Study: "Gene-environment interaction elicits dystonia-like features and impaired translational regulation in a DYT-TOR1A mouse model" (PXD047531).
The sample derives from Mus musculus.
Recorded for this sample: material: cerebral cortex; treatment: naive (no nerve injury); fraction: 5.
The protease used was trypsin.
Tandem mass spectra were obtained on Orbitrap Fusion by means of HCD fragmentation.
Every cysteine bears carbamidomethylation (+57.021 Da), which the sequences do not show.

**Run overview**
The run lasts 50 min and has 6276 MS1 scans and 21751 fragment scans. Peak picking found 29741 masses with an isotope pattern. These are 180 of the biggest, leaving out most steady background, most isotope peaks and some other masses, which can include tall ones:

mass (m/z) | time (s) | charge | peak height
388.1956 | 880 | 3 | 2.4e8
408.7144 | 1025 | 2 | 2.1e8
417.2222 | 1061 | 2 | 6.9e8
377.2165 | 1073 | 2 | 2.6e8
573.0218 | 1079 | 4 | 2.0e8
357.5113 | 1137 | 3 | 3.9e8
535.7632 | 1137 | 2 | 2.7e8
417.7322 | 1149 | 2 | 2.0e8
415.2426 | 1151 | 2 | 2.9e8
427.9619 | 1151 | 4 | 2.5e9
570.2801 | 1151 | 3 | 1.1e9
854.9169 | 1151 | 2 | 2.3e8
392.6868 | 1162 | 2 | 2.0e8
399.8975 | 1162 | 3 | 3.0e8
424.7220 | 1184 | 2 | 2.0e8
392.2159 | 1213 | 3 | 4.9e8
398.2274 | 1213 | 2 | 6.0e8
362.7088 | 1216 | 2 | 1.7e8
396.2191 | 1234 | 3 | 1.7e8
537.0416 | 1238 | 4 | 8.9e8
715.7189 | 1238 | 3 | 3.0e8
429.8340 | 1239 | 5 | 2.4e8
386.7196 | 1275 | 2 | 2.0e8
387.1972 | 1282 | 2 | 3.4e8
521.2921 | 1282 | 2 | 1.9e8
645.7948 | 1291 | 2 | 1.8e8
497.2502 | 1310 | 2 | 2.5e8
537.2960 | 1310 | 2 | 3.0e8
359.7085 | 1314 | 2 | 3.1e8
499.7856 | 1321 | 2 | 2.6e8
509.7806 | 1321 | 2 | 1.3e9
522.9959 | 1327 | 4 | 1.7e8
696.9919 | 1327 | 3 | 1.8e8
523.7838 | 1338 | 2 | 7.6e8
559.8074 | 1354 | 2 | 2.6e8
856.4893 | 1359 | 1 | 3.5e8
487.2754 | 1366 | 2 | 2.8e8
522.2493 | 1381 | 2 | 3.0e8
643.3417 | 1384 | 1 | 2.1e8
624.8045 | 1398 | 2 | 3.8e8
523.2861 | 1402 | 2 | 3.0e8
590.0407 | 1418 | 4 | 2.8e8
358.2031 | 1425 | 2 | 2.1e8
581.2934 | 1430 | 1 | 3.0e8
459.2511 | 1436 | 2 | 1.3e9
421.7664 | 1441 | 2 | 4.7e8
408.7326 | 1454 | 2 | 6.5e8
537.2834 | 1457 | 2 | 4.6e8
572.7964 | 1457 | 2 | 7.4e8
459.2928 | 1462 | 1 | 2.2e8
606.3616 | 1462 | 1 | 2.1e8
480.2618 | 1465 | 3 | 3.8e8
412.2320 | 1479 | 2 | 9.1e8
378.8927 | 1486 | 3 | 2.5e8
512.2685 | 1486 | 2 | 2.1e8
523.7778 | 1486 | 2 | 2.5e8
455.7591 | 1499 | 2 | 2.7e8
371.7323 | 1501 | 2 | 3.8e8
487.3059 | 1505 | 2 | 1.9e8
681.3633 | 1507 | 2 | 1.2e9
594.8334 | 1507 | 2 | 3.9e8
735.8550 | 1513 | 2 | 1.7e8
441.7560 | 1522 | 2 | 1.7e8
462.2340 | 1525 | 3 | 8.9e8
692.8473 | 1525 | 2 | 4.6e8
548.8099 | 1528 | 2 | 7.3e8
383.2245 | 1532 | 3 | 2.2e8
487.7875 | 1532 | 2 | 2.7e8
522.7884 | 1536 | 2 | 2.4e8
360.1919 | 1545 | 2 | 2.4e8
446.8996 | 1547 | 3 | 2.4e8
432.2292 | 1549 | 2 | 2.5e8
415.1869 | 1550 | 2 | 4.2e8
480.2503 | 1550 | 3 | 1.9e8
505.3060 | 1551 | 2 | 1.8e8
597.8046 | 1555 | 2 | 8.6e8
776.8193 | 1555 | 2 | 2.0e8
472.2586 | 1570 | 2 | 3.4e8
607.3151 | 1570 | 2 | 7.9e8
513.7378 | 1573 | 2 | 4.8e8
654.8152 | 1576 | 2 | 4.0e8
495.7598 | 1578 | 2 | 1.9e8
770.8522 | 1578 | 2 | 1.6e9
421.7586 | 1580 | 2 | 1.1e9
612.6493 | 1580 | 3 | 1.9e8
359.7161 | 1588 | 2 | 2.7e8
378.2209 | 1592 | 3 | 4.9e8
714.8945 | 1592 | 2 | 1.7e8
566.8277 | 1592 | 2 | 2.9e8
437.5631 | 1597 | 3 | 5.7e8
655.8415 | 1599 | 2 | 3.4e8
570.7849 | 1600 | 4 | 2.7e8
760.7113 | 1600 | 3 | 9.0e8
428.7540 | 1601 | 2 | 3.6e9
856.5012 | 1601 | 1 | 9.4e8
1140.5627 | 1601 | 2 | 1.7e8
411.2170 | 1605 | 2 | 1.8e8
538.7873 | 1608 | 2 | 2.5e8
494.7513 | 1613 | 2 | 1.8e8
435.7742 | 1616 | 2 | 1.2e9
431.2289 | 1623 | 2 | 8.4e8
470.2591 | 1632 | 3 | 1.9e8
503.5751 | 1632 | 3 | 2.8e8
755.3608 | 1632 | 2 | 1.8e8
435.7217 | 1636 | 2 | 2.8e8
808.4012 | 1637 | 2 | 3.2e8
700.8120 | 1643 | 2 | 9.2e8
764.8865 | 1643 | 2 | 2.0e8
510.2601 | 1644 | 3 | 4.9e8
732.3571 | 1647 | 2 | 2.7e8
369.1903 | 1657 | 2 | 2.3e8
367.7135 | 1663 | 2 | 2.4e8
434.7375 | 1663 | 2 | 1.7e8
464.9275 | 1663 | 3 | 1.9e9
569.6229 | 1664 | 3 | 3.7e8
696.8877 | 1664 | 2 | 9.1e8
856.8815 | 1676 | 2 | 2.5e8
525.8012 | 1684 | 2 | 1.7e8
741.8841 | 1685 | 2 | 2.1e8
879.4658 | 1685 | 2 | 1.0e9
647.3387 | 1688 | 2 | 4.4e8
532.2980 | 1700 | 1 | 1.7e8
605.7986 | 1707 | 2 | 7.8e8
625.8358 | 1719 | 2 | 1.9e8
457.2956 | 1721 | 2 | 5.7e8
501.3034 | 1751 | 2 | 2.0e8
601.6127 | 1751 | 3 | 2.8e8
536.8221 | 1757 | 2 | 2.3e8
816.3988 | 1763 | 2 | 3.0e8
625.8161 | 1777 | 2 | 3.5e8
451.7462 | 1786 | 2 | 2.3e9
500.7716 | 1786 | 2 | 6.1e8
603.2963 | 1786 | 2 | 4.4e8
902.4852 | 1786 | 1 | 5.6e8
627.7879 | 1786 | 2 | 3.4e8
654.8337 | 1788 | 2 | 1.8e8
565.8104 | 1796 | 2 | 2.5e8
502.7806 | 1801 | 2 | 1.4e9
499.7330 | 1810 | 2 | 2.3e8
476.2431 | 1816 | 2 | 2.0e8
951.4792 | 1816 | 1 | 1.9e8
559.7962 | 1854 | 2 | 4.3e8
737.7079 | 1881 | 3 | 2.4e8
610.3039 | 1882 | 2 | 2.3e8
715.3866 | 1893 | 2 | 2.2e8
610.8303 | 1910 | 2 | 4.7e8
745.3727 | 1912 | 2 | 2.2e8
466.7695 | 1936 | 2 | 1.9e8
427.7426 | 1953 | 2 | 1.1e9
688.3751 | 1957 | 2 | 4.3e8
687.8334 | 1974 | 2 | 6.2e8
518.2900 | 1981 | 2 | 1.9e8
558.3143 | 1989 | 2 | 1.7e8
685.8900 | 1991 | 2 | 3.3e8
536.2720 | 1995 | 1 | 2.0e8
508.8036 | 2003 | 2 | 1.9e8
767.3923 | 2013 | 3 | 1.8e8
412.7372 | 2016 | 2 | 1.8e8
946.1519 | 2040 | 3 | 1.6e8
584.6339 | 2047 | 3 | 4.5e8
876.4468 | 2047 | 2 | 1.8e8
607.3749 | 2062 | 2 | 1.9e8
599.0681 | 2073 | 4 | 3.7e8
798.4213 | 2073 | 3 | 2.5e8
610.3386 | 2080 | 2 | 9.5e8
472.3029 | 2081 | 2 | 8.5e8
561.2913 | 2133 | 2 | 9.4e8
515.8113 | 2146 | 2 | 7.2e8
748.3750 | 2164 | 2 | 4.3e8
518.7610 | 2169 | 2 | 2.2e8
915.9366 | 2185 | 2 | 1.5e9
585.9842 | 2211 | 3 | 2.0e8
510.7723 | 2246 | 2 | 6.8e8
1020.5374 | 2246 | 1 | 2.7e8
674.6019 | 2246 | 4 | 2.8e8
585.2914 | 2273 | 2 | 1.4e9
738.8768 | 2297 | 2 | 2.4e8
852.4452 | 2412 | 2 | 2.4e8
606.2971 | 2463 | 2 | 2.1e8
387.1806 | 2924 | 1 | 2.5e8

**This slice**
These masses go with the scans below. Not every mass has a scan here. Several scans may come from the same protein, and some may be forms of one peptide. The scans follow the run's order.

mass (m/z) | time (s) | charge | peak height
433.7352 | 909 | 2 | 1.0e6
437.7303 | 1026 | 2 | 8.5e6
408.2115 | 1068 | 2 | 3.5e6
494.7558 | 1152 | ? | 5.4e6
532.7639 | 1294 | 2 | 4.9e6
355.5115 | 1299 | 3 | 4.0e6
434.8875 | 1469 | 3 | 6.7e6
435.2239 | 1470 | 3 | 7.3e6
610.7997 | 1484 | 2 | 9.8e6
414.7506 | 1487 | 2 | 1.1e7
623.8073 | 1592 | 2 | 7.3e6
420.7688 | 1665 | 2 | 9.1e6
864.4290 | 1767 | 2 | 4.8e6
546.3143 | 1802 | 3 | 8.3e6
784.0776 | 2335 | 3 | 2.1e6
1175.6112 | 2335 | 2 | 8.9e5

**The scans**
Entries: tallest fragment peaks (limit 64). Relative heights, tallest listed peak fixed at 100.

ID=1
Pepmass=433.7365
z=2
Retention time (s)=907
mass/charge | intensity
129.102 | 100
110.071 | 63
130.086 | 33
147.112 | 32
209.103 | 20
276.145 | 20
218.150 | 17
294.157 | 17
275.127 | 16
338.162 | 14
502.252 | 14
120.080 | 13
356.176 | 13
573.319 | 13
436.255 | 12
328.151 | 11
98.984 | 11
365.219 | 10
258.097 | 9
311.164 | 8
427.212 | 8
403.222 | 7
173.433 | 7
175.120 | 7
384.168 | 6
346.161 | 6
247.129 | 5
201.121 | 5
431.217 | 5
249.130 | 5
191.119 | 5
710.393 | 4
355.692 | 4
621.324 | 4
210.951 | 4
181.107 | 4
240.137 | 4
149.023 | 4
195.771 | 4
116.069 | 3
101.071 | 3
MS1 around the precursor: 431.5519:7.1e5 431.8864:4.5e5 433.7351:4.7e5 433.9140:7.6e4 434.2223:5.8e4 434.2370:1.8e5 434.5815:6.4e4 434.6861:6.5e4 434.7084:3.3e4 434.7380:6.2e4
Peak annotations: y1 +K (147.112), y2 +A (218.150), y3 +F (365.219), y4 +A (436.255), y5 +H (573.319), y6^2 +H (355.692), b3 +GVH (294.157), b4 +H (431.217), b5 +A (502.252), y1-17 (130.086), y2-17 (201.121), b3-18 (276.145), a2 (129.102), a4 (403.222), internal HA-28 (181.107), internal HA (209.103), internal HH-28 (247.129), internal HH (275.127), internal HHA (346.161), internal HAFA (427.212), imm H (110.071), imm F (120.080)
Proposed sequence: GVHHAFAK (99%)
Source protein: Mitochondrial uncoupling protein 4 (Slc25a27, Q9D6D0)

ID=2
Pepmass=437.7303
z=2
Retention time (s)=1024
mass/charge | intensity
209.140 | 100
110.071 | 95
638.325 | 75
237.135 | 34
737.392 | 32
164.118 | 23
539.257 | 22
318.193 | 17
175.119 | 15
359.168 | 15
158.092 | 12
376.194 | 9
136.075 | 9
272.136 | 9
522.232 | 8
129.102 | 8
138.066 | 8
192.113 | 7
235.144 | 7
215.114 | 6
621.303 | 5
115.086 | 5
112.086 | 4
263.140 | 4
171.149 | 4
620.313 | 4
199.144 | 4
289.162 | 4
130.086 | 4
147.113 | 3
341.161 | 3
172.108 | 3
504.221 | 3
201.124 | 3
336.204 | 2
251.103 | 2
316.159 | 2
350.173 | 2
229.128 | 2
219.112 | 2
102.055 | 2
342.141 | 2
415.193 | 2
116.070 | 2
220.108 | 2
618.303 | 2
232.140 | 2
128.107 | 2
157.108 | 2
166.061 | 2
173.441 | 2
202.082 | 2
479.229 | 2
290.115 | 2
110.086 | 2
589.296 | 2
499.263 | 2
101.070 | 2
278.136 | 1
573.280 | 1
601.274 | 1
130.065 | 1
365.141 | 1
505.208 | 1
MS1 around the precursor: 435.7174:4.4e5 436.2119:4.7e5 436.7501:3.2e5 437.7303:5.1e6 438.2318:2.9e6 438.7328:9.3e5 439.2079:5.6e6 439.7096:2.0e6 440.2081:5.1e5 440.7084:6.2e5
Peak annotations: y1 +R (175.119), y2 +G (232.140), y3 +G (289.162), y4 +S (376.194), y5 +Y (539.257), y6 +V (638.325), y7 +V (737.392), b2 +HV (237.135), b3 +V (336.204), b4 +Y (499.263), y1-18 (157.108), y1-17 (158.092), y2-17 (215.114), y3-17 (272.136), y4-17 (359.168), y5-17 (522.232), y6-18 (620.313), y6-17 (621.303), b3-18 (318.193), a2 (209.140), internal VV-28 (171.149), internal VV (199.144), internal SGG (202.082), internal VY-28 (235.144), internal YS (251.103), internal VY (263.140), internal VYS (350.173), imm H (110.071), imm R-17 (112.086), imm Y (136.075)
Proposed sequence: HVVYSGGR (99%)
Source protein: Mitochondrial uncoupling protein 4 (Slc25a27, Q9D6D0)

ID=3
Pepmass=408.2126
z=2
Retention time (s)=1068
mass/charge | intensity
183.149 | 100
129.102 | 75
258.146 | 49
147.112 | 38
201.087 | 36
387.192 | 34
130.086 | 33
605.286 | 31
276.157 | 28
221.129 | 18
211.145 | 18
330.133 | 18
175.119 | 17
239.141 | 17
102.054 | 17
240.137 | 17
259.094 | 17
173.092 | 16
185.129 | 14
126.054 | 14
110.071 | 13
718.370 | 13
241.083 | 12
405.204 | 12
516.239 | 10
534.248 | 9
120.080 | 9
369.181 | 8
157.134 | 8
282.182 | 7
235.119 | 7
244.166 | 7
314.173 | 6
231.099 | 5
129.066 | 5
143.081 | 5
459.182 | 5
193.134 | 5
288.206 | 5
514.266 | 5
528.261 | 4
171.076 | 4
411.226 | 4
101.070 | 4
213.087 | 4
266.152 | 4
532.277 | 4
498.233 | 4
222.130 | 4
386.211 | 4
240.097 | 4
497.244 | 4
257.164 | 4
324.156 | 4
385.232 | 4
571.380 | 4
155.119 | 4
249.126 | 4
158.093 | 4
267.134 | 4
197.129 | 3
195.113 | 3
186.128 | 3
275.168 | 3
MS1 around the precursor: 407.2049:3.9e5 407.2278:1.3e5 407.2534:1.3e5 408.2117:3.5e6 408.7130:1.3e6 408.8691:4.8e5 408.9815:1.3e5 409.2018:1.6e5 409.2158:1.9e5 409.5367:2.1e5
Peak annotations: y1 +K (147.112), y2 +E (276.157), y3 +E (405.204), y4 +E (534.248), y5 +A (605.286), y6 +I (718.370), b2 +PI (211.145), b3 +A (282.182), b4 +E (411.226), y1-18 (129.102), y1-17 (130.086), y2-18 (258.146), y3-18 (387.192), y4-18 (516.239), b2-18 (193.134), a2 (183.149), internal IA-28 (157.134), internal AE-28 (173.092), internal IA (185.129), internal AE (201.087), internal EE-28 (231.099), internal EE-18 (241.083), internal EE (259.094), internal IAE (314.173), internal AEE (330.133), imm E (102.054)
Proposed sequence: PIAEEEK (95%)
Source protein: Mitochondrial uncoupling protein 4 (Slc25a27, Q9D6D0) (or a close relative)

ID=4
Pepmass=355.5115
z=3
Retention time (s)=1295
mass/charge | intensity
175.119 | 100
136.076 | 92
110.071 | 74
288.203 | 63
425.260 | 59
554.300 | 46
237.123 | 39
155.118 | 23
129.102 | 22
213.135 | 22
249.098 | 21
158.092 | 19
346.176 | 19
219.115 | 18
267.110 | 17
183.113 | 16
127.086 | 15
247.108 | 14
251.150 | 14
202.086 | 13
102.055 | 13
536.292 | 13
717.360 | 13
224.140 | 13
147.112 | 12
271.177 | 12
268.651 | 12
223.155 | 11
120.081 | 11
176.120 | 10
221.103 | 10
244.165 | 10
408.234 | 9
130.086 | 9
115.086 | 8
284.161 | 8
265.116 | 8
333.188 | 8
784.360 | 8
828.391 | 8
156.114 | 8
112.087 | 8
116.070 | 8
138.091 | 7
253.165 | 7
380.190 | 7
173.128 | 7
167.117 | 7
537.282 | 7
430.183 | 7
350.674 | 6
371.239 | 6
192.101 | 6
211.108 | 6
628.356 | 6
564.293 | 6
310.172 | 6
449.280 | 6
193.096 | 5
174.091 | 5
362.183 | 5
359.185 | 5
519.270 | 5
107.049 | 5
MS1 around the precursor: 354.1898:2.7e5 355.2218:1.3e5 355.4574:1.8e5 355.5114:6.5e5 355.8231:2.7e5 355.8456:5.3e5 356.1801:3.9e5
Peak annotations: y1 +R (175.119), y2 +L (288.203), y3 +H (425.260), y3^2 (213.135), y4 +E (554.300), y5 +Y (717.360), y5^2 (359.185), b2 +M(ox)V (247.108), y1-17 (158.092), y2-17 (271.177), y3-17 (408.234), y4-18 (536.292), y4-17 (537.282), y4-18^2 (268.651), y5-17^2 (350.674), b2-64 (183.113), b3-64 (284.161), a2 (219.115), internal HL-28 (223.155), internal TY-28 (237.123), internal EH-18 (249.098), internal HL (251.150), internal TY (265.116), internal EH (267.110), internal EHL-18 (362.183), internal EHL (380.190), imm E (102.055), imm H (110.071), imm R-17 (112.087), imm Y (136.076), y1 iso1 (176.120)
Proposed sequence: M(ox)VTYEHLR (99%)
Source protein: Mitochondrial uncoupling protein 4 (Slc25a27, Q9D6D0)

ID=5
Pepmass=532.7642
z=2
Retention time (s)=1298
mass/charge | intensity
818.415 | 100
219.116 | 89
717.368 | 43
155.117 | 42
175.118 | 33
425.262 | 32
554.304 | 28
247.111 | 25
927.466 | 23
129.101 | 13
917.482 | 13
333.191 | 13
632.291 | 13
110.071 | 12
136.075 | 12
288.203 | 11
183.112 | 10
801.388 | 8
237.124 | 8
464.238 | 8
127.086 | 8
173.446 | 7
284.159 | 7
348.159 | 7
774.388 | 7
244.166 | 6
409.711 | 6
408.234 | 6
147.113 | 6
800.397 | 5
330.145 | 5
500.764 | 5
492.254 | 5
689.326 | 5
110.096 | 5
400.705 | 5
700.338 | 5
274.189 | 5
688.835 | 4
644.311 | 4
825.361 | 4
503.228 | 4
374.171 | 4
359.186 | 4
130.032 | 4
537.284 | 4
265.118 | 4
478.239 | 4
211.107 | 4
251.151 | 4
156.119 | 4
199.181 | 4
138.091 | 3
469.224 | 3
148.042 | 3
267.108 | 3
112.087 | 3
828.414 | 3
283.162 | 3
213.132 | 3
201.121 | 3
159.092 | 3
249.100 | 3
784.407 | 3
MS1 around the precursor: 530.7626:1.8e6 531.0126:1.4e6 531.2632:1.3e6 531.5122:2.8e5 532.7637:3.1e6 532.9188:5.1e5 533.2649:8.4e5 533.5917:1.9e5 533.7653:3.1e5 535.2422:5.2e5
Same neutral mass as scan 4, at another charge and at about the same time. The peaks in common include scan 4's b2, y1, y2, y3, y4, y5 and y5^2.
Peak annotations: y1 +R (175.118), y2 +L (288.203), y3 +H (425.262), y4 +E (554.304), y5 +Y (717.368), y5^2 (359.186), y6 +T (818.415), y6^2 (409.711), y7 +V (917.482), b2 +M(ox)V (247.111), b3 +T (348.159), y3-17 (408.234), y5-17 (700.338), y6-18 (800.397), y6-17 (801.388), y6-18^2 (400.705), b2-64 (183.112), b3-64 (284.159), b3-18 (330.145), a2 (219.116), prec-64^2 (500.764), internal VT (201.121), internal TY-28 (237.124), internal EH-18 (249.100), internal HL (251.151), internal TY (265.118), internal EH (267.108), imm H (110.071), imm R-17 (112.087), imm Y (136.075)
Proposed sequence: M(ox)VTYEHLR (99%)
Source protein: Mitochondrial uncoupling protein 4 (Slc25a27, Q9D6D0)

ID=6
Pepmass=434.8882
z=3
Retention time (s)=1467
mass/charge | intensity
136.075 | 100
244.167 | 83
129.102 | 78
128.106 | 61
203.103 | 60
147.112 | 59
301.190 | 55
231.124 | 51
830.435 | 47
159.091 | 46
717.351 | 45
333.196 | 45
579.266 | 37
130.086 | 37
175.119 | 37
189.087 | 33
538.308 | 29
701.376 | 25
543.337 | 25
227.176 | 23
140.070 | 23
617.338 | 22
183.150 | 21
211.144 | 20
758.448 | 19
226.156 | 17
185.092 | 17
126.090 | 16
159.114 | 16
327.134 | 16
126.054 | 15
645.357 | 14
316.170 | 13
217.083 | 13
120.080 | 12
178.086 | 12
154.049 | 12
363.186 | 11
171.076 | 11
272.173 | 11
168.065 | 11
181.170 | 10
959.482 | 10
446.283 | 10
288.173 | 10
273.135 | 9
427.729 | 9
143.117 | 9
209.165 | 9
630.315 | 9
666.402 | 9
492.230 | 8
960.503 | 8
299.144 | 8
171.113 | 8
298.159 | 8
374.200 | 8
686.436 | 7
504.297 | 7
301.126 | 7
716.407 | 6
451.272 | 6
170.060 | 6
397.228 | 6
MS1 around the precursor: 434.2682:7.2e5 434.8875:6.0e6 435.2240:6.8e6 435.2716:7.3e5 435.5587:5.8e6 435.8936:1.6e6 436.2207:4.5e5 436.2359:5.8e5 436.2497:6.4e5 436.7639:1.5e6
Peak annotations: y1 +K (147.112), y2 +W (333.196), y3 +L (446.283), y4 +P (543.337), y4^2 (272.173), b2 +SE (217.083), b5^2 +DKH (299.144), y1-17 (130.086), y2-17 (316.170), b5-18 (579.266), a2 (189.087), internal PLW (397.228), imm Y (136.075), imm W (159.091)
Proposed sequence: SEDKHYPLWK (75%) or something unlisted (25%)
Source protein: Mitochondrial uncoupling protein 4 (Slc25a27, Q9D6D0), if the peptide is right

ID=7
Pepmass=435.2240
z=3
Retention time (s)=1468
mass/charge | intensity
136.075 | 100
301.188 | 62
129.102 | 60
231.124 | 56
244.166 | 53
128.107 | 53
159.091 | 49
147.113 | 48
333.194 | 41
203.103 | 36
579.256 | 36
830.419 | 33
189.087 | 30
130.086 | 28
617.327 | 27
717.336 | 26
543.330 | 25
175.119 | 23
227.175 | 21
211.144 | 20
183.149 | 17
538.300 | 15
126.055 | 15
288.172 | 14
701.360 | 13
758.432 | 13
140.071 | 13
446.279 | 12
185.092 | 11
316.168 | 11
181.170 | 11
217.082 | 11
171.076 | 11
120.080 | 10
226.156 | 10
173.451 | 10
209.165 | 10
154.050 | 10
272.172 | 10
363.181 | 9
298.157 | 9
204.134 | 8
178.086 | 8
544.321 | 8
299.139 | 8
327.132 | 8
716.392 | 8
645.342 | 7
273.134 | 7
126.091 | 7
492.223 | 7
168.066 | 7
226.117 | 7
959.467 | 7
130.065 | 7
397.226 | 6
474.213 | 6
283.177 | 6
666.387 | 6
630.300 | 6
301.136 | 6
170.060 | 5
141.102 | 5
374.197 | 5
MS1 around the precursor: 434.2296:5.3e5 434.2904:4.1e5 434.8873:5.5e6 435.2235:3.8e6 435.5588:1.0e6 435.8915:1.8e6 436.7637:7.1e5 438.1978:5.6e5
Peak annotations: y1 +K (147.113), y2 +W (333.194), y3 +L (446.279), y4 +P (543.330), y4^2 (272.172), b2 +SE (217.082), b5^2 +DKH (299.139), y1-18 (129.102), y1-17 (130.086), y2-17 (316.168), b5-18 (579.256), a2 (189.087), internal PLW (397.226), imm Y (136.075), imm W (159.091)
Proposed sequence: SEDKHYPLWK at M+1 (99%)
Source protein: Mitochondrial uncoupling protein 4 (Slc25a27, Q9D6D0)

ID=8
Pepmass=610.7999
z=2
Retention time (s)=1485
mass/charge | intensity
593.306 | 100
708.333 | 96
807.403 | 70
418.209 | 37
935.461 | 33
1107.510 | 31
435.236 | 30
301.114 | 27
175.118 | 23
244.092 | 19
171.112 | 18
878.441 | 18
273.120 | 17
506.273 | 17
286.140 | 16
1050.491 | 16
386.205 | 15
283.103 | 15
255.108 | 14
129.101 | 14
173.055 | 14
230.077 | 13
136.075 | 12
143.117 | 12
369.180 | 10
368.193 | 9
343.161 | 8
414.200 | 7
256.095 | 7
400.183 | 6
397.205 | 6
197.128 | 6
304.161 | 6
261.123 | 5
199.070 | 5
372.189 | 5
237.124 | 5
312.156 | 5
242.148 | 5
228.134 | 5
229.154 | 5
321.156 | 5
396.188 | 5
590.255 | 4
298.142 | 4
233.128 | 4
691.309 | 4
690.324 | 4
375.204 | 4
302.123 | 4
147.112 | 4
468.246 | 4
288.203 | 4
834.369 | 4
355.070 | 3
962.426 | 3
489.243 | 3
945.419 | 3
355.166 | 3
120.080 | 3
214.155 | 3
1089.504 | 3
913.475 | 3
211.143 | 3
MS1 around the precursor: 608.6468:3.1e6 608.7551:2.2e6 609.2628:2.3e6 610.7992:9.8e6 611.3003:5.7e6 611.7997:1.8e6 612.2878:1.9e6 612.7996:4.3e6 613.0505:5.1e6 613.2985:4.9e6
Peak annotations: y1 +R (175.118), y3 +PY (435.236), y4 +A (506.273), y5 +S (593.306), y6 +D (708.333), y7 +V (807.403), y8 +A (878.441), y9 +G (935.461), y10 +D (1050.491), y11 +G (1107.510), b2 +LG (171.112), b3 +D (286.140), b4 +G (343.161), b5 +A (414.200), y2-17 (321.156), y3-17 (418.209), y4-17 (489.243), y6-18 (690.324), y6-17 (691.309), y11-18 (1089.504), b5-18 (396.188), a2 (143.117), a5 (386.205), internal GD (173.055), internal GAV (228.134), internal GDG (230.077), internal PY-28 (233.128), internal DGA (244.092), internal PY (261.123), internal GDGA (301.114), imm Y (136.075)
Proposed sequence: LGDGAVDSAPYR (99%)
Source protein: Mitochondrial uncoupling protein 4 (Slc25a27, Q9D6D0)

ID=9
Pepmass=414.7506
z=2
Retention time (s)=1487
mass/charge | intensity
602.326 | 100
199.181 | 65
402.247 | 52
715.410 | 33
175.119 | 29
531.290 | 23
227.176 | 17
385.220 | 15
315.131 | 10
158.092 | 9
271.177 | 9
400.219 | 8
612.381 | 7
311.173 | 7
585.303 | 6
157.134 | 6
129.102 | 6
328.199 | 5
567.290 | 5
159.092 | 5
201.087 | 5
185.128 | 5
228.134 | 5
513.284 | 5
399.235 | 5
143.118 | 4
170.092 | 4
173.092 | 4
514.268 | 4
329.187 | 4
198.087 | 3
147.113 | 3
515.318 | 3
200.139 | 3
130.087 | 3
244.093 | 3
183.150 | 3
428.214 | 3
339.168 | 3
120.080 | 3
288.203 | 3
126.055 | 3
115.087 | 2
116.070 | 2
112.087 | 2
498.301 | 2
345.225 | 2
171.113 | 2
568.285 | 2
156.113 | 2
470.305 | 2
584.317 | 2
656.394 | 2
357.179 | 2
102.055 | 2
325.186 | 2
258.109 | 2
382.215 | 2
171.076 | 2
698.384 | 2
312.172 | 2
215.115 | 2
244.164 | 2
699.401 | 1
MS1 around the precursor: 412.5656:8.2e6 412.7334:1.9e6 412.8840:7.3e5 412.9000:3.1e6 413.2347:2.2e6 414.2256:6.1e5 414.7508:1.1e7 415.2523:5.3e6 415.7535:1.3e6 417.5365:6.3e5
Peak annotations: y1 +R (175.119), y2 +I (288.203), y3 +G (345.225), y4 +G (402.247), y5 +E (531.290), y6 +A (602.326), y7 +L (715.410), b2 +IL (227.176), y1-17 (158.092), y2-17 (271.177), y3-17 (328.199), y4-17 (385.220), y5-17 (514.268), y6-18 (584.317), y6-17 (585.303), y7-17 (698.384), a2 (199.181), internal GI-28 (143.118), internal LA-28 (157.134), internal GI (171.113), internal AE-28 (173.092), internal LA (185.128), internal AE (201.087), internal GGI (228.134), internal EGG (244.093), internal AEG (258.109), internal AEGG (315.131), internal EGGI (357.179), imm E (102.055), imm R-17 (112.087)
Proposed sequence: ILAEGGIR (99%)
Source protein: Mitochondrial uncoupling protein 4 (Slc25a27, Q9D6D0)

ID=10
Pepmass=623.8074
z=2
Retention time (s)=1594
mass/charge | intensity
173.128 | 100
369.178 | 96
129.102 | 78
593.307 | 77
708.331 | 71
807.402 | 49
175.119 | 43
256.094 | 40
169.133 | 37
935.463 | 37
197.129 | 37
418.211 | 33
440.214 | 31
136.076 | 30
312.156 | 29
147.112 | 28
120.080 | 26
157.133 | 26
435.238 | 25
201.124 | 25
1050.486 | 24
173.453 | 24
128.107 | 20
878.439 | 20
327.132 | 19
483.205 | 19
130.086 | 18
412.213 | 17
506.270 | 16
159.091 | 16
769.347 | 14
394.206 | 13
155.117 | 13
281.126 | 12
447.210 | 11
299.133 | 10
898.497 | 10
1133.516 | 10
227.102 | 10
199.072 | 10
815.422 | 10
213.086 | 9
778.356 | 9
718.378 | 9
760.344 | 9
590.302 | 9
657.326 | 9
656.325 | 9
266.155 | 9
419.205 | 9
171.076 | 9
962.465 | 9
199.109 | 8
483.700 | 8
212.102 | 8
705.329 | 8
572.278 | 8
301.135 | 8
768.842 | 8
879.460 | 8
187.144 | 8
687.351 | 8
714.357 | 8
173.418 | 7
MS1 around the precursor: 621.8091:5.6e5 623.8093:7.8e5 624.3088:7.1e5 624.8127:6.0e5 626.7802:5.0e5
Compared with scan 8, this peptide measures about 26.02 Da heavier. The peaks in common include scan 8's y3, y4, y5, y6, y7, y8, y9 and y10. Shifted by that mass: that scan's b2 to 197.129, b3 to 312.156, b4 to 369.178, b5 to 440.214.
Peak annotations: y1 +R (175.119), y3 +PY (435.238), y4 +A (506.270), y5 +S (593.307), y6 +D (708.331), y7 +V (807.402), y8 +A (878.439), y9 +G (935.463), y10 +D (1050.486), b2 +(+26)-LG (197.129), b3 +D (312.156), b4 +G (369.178), b5 +A (440.214), y3-17 (418.211), a2 (169.133), imm Y (136.076)
Proposed sequence: (+26)-LGDGAVDSAPYR (85%) or something unlisted (15%)
Source protein: Mitochondrial uncoupling protein 4 (Slc25a27, Q9D6D0)

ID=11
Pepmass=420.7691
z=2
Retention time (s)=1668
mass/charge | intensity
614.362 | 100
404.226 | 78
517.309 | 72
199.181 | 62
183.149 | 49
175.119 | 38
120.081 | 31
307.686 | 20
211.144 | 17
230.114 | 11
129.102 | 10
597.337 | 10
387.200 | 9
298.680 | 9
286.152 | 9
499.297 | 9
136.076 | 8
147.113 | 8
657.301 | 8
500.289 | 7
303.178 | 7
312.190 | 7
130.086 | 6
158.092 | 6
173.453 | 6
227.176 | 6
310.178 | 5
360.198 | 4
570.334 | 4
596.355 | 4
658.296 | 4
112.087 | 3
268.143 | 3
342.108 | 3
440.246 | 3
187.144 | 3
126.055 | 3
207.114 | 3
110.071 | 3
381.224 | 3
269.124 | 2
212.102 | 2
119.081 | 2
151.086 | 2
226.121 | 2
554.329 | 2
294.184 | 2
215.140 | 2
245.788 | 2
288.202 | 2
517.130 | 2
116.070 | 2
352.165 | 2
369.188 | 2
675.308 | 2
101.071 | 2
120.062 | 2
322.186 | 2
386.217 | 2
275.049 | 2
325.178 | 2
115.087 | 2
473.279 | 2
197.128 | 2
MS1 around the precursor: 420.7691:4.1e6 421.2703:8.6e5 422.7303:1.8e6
Peak annotations: y1 +R (175.119), y2 +Q (303.178), y3 +T (404.226), y4 +L (517.309), y5 +P (614.362), y5^2 (307.686), b2 +LL (227.176), y1-17 (158.092), y2-17 (286.152), y3-18 (386.217), y3-17 (387.200), y4-18 (499.297), y4-17 (500.289), y5-18 (596.355), y5-17 (597.337), y5-18^2 (298.680), a2 (199.181), internal LP-28 (183.149), internal LT-28 (187.144), internal LT-18 (197.128), internal LP (211.144), internal TQ-18 (212.102), internal LT (215.140), internal TQ (230.114), internal PLT-18 (294.184), internal PLT (312.190), imm Q (101.071), imm R-17 (112.087)
Proposed sequence: LLPLTQR (99%)
Source protein: Mitochondrial uncoupling protein 4 (Slc25a27, Q9D6D0) (or a close relative)

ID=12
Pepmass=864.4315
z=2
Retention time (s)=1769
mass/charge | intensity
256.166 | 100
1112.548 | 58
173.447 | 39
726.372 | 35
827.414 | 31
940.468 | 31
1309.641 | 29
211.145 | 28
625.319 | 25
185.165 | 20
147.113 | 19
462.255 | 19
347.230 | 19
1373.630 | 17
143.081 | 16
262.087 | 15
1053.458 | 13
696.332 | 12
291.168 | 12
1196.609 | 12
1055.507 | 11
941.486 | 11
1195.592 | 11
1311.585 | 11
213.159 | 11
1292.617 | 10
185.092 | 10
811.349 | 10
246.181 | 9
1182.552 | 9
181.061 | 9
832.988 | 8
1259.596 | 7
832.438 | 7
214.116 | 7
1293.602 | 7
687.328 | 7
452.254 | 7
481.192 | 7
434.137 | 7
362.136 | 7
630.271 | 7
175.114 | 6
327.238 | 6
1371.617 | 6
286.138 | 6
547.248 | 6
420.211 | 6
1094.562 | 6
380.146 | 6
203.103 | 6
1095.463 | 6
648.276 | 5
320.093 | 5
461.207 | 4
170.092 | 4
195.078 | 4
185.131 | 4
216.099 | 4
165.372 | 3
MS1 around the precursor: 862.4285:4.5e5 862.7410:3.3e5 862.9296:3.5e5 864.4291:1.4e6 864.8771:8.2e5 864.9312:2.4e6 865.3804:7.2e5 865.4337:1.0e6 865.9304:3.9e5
Peak annotations: y1 +K (147.113), y2 +V (246.181), y3 +T (347.230), y4 +D (462.255), y5 +Y (625.319), y6 +T (726.372), y7 +T (827.414), y10 +GDL (1112.548), y11 +M(ox) (1259.596), y12 +N (1373.630), y12^2 (687.328), b2 +AA (143.081), b3 +L (256.166), y11-64 (1195.592), b5-17 (452.254), internal TT-18 (185.092), internal LV-28 (185.165), internal TT (203.103), internal LV (213.159), internal NM(ox) (262.087), internal GDL (286.138), internal M(ox)GD (320.093), internal TYD-18 (362.136), internal TYD (380.146), internal NM(ox)GD (434.137), internal TTYD (481.192)
Proposed sequence: AALVNM(ox)GDLTTYDTVK (99%)
Source protein: Mitochondrial uncoupling protein 4 (Slc25a27, Q9D6D0)

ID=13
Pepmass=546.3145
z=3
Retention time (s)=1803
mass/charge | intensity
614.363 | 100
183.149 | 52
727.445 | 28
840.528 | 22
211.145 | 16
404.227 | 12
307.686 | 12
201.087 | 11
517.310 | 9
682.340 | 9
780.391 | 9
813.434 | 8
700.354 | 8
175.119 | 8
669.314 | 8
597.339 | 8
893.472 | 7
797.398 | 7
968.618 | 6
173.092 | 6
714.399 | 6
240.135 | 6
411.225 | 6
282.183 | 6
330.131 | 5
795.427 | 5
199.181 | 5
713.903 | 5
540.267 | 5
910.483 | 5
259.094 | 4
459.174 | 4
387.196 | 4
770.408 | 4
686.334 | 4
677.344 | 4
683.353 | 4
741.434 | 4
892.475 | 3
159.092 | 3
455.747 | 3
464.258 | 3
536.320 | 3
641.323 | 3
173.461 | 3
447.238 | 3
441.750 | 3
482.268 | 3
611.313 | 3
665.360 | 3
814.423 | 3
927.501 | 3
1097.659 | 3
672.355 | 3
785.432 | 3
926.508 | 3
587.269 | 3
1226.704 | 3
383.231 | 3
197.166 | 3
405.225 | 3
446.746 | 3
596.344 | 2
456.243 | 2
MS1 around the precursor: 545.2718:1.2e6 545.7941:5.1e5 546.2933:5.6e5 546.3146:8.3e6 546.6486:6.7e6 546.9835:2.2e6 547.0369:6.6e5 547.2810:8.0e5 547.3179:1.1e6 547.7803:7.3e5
Compared with scan 11, this peptide measures about 796.40 Da heavier. Recurring here: scan 11's y1, y3, y4, y5 and y5^2.
Peak annotations: y1 +R (175.119), y3 +TQ (404.227), y4 +L (517.310), y5 +P (614.363), y5^2 (307.686), y6 +L (727.445), y7 +L (840.528), y8 +K (968.618), y9 +E (1097.659), y10 +E (1226.704), y12^2 +AE (713.903), b2 +PI (211.145), b3 +A (282.183), b4 +E (411.225), b5 +E (540.267), b6 +E (669.314), b7 +K (797.398), b8 +L (910.483), b8^2 (455.747), y3-17 (387.196), y5-18 (596.344), y5-17 (597.339), b7-17 (780.391), b8-18 (892.475), b8-17 (893.472), b8-18^2 (446.746), b8-17^2 (447.238), a2 (183.149), a4 (383.231), internal AE-28 (173.092), internal AE (201.087), internal EE (259.094), internal AEE (330.131), internal AEEE (459.174), y12^2 iso1 (714.399)
Proposed sequence: PIAEEEKLLPLTQR (99%)
Source protein: Mitochondrial uncoupling protein 4 (Slc25a27, Q9D6D0)

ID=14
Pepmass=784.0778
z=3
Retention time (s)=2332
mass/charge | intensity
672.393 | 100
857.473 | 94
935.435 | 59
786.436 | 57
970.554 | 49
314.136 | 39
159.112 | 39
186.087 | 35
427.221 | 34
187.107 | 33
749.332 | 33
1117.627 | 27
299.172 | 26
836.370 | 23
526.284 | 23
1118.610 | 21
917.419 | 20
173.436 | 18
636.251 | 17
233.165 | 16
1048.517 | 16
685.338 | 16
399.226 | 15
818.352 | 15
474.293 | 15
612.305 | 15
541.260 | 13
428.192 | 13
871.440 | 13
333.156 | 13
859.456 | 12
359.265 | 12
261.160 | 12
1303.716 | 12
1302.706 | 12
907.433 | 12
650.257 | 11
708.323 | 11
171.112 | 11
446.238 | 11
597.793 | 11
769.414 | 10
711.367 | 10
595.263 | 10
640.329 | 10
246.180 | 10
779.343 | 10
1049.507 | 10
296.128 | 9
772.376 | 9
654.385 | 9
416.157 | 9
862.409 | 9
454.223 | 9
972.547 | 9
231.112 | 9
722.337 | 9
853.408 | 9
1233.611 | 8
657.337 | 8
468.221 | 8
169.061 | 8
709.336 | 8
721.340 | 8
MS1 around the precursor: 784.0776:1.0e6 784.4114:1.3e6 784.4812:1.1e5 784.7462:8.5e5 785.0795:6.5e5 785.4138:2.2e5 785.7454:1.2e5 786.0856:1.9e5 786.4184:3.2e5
Peak annotations: y2 +VK (246.180), y3 +L (359.265), y4 +D (474.293), y6 +PT (672.393), y7 +N (786.436), y8 +A (857.473), y9 +L (970.554), y10 +F (1117.627), y12 +GQ (1302.706), b2 +SV (187.107), b8 (779.343), b9 +G (836.370), b10 +V (935.435), b11 +I (1048.517), y6-18 (654.385), y7-17 (769.414), b9-18 (818.352), b10-64 (871.440), b10-18 (917.419), a2 (159.112), a10 (907.433), internal IG (171.112), internal GQ (186.087), internal FL-28 (233.165), internal FL (261.160), internal IGQ (299.172), internal PTD (314.136), internal GQF (333.156), internal PTDL (427.221), internal IGQF (446.238), internal PTDLV (526.284), y12 iso1 (1303.716)
Proposed sequence: SVIGGM(ox)M(ox)AGVIGQFLANPTDLVK (99%)
Source protein: Mitochondrial uncoupling protein 4 (Slc25a27, Q9D6D0)

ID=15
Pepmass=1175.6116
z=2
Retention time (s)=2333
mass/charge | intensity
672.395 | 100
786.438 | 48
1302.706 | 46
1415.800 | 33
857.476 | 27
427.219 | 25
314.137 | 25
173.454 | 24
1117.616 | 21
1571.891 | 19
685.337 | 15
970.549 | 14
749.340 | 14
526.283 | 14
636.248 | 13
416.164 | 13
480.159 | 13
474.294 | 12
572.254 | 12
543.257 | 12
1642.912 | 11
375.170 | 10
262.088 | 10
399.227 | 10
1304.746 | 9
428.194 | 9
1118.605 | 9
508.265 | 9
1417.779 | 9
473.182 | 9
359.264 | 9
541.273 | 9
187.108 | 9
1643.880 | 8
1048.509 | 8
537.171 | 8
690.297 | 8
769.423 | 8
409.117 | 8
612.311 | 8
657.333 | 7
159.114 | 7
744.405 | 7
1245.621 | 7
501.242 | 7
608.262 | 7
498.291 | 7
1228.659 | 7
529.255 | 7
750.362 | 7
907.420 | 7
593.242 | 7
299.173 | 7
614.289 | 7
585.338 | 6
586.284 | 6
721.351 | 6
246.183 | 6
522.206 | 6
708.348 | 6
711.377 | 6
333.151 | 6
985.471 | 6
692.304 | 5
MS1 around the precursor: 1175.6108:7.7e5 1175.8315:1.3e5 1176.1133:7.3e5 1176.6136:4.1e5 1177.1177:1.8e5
Same neutral mass as scan 14, in a different charge state and at about the same time. Shared peaks include scan 14's y3, y4, y6, y7, y8, y9, y10 and y12.
Peak annotations: y2 +VK (246.183), y3 +L (359.264), y4 +D (474.294), y6 +PT (672.395), y7 +N (786.438), y8 +A (857.476), y9 +L (970.549), y10 +F (1117.616), y12 +GQ (1302.706), y13 +I (1415.800), y15 +GV (1571.891), y16 +A (1642.912), b2 +SV (187.108), b11 (1048.509), y7-17 (769.423), y11-17 (1228.659), b6-18 (543.257), b7-18 (690.297), a2 (159.114), internal GGM(ox) (262.088), internal IGQ (299.173), internal PTD (314.137), internal IGGM(ox) (375.170), internal PTDL (427.219)
Proposed sequence: SVIGGM(ox)M(ox)AGVIGQFLANPTDLVK (99%)
Source protein: Mitochondrial uncoupling protein 4 (Slc25a27, Q9D6D0)

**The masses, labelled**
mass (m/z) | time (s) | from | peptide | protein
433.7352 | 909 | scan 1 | GVHHAFAK | Slc25a27
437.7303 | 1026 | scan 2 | HVVYSGGR | Slc25a27
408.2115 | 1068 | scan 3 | PIAEEEK | Slc25a27 (or a close relative)
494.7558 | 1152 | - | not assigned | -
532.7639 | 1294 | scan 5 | M(ox)VTYEHLR | Slc25a27
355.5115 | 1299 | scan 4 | M(ox)VTYEHLR | Slc25a27
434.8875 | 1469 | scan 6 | SEDKHYPLWK (uncertain) | Slc25a27, if the peptide is right
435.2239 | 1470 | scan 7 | SEDKHYPLWK at M+1 | Slc25a27
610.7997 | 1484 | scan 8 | LGDGAVDSAPYR | Slc25a27
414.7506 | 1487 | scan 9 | ILAEGGIR | Slc25a27
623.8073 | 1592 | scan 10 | (+26)-LGDGAVDSAPYR | Slc25a27
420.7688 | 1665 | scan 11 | LLPLTQR | Slc25a27 (or a close relative)
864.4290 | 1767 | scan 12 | AALVNM(ox)GDLTTYDTVK | Slc25a27
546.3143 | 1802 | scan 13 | PIAEEEKLLPLTQR | Slc25a27
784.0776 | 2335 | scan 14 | SVIGGM(ox)M(ox)AGVIGQFLANPTDLVK | Slc25a27
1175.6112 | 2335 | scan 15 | SVIGGM(ox)M(ox)AGVIGQFLANPTDLVK | Slc25a27

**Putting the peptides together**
- Scans 1, 2, 3, 4, 5, 7, 8, 9, 10, 11, 12, 13, 14 and 15: 11 peptides of Mitochondrial uncoupling protein 4 (Slc25a27, Q9D6D0). These scans cover residues 2-15, 57-68, 97-112, 119-151, 171-186 and 199-214 of its 322 residues. 2 of the peptides could also come from a close relative. Scan 6 may belong here too.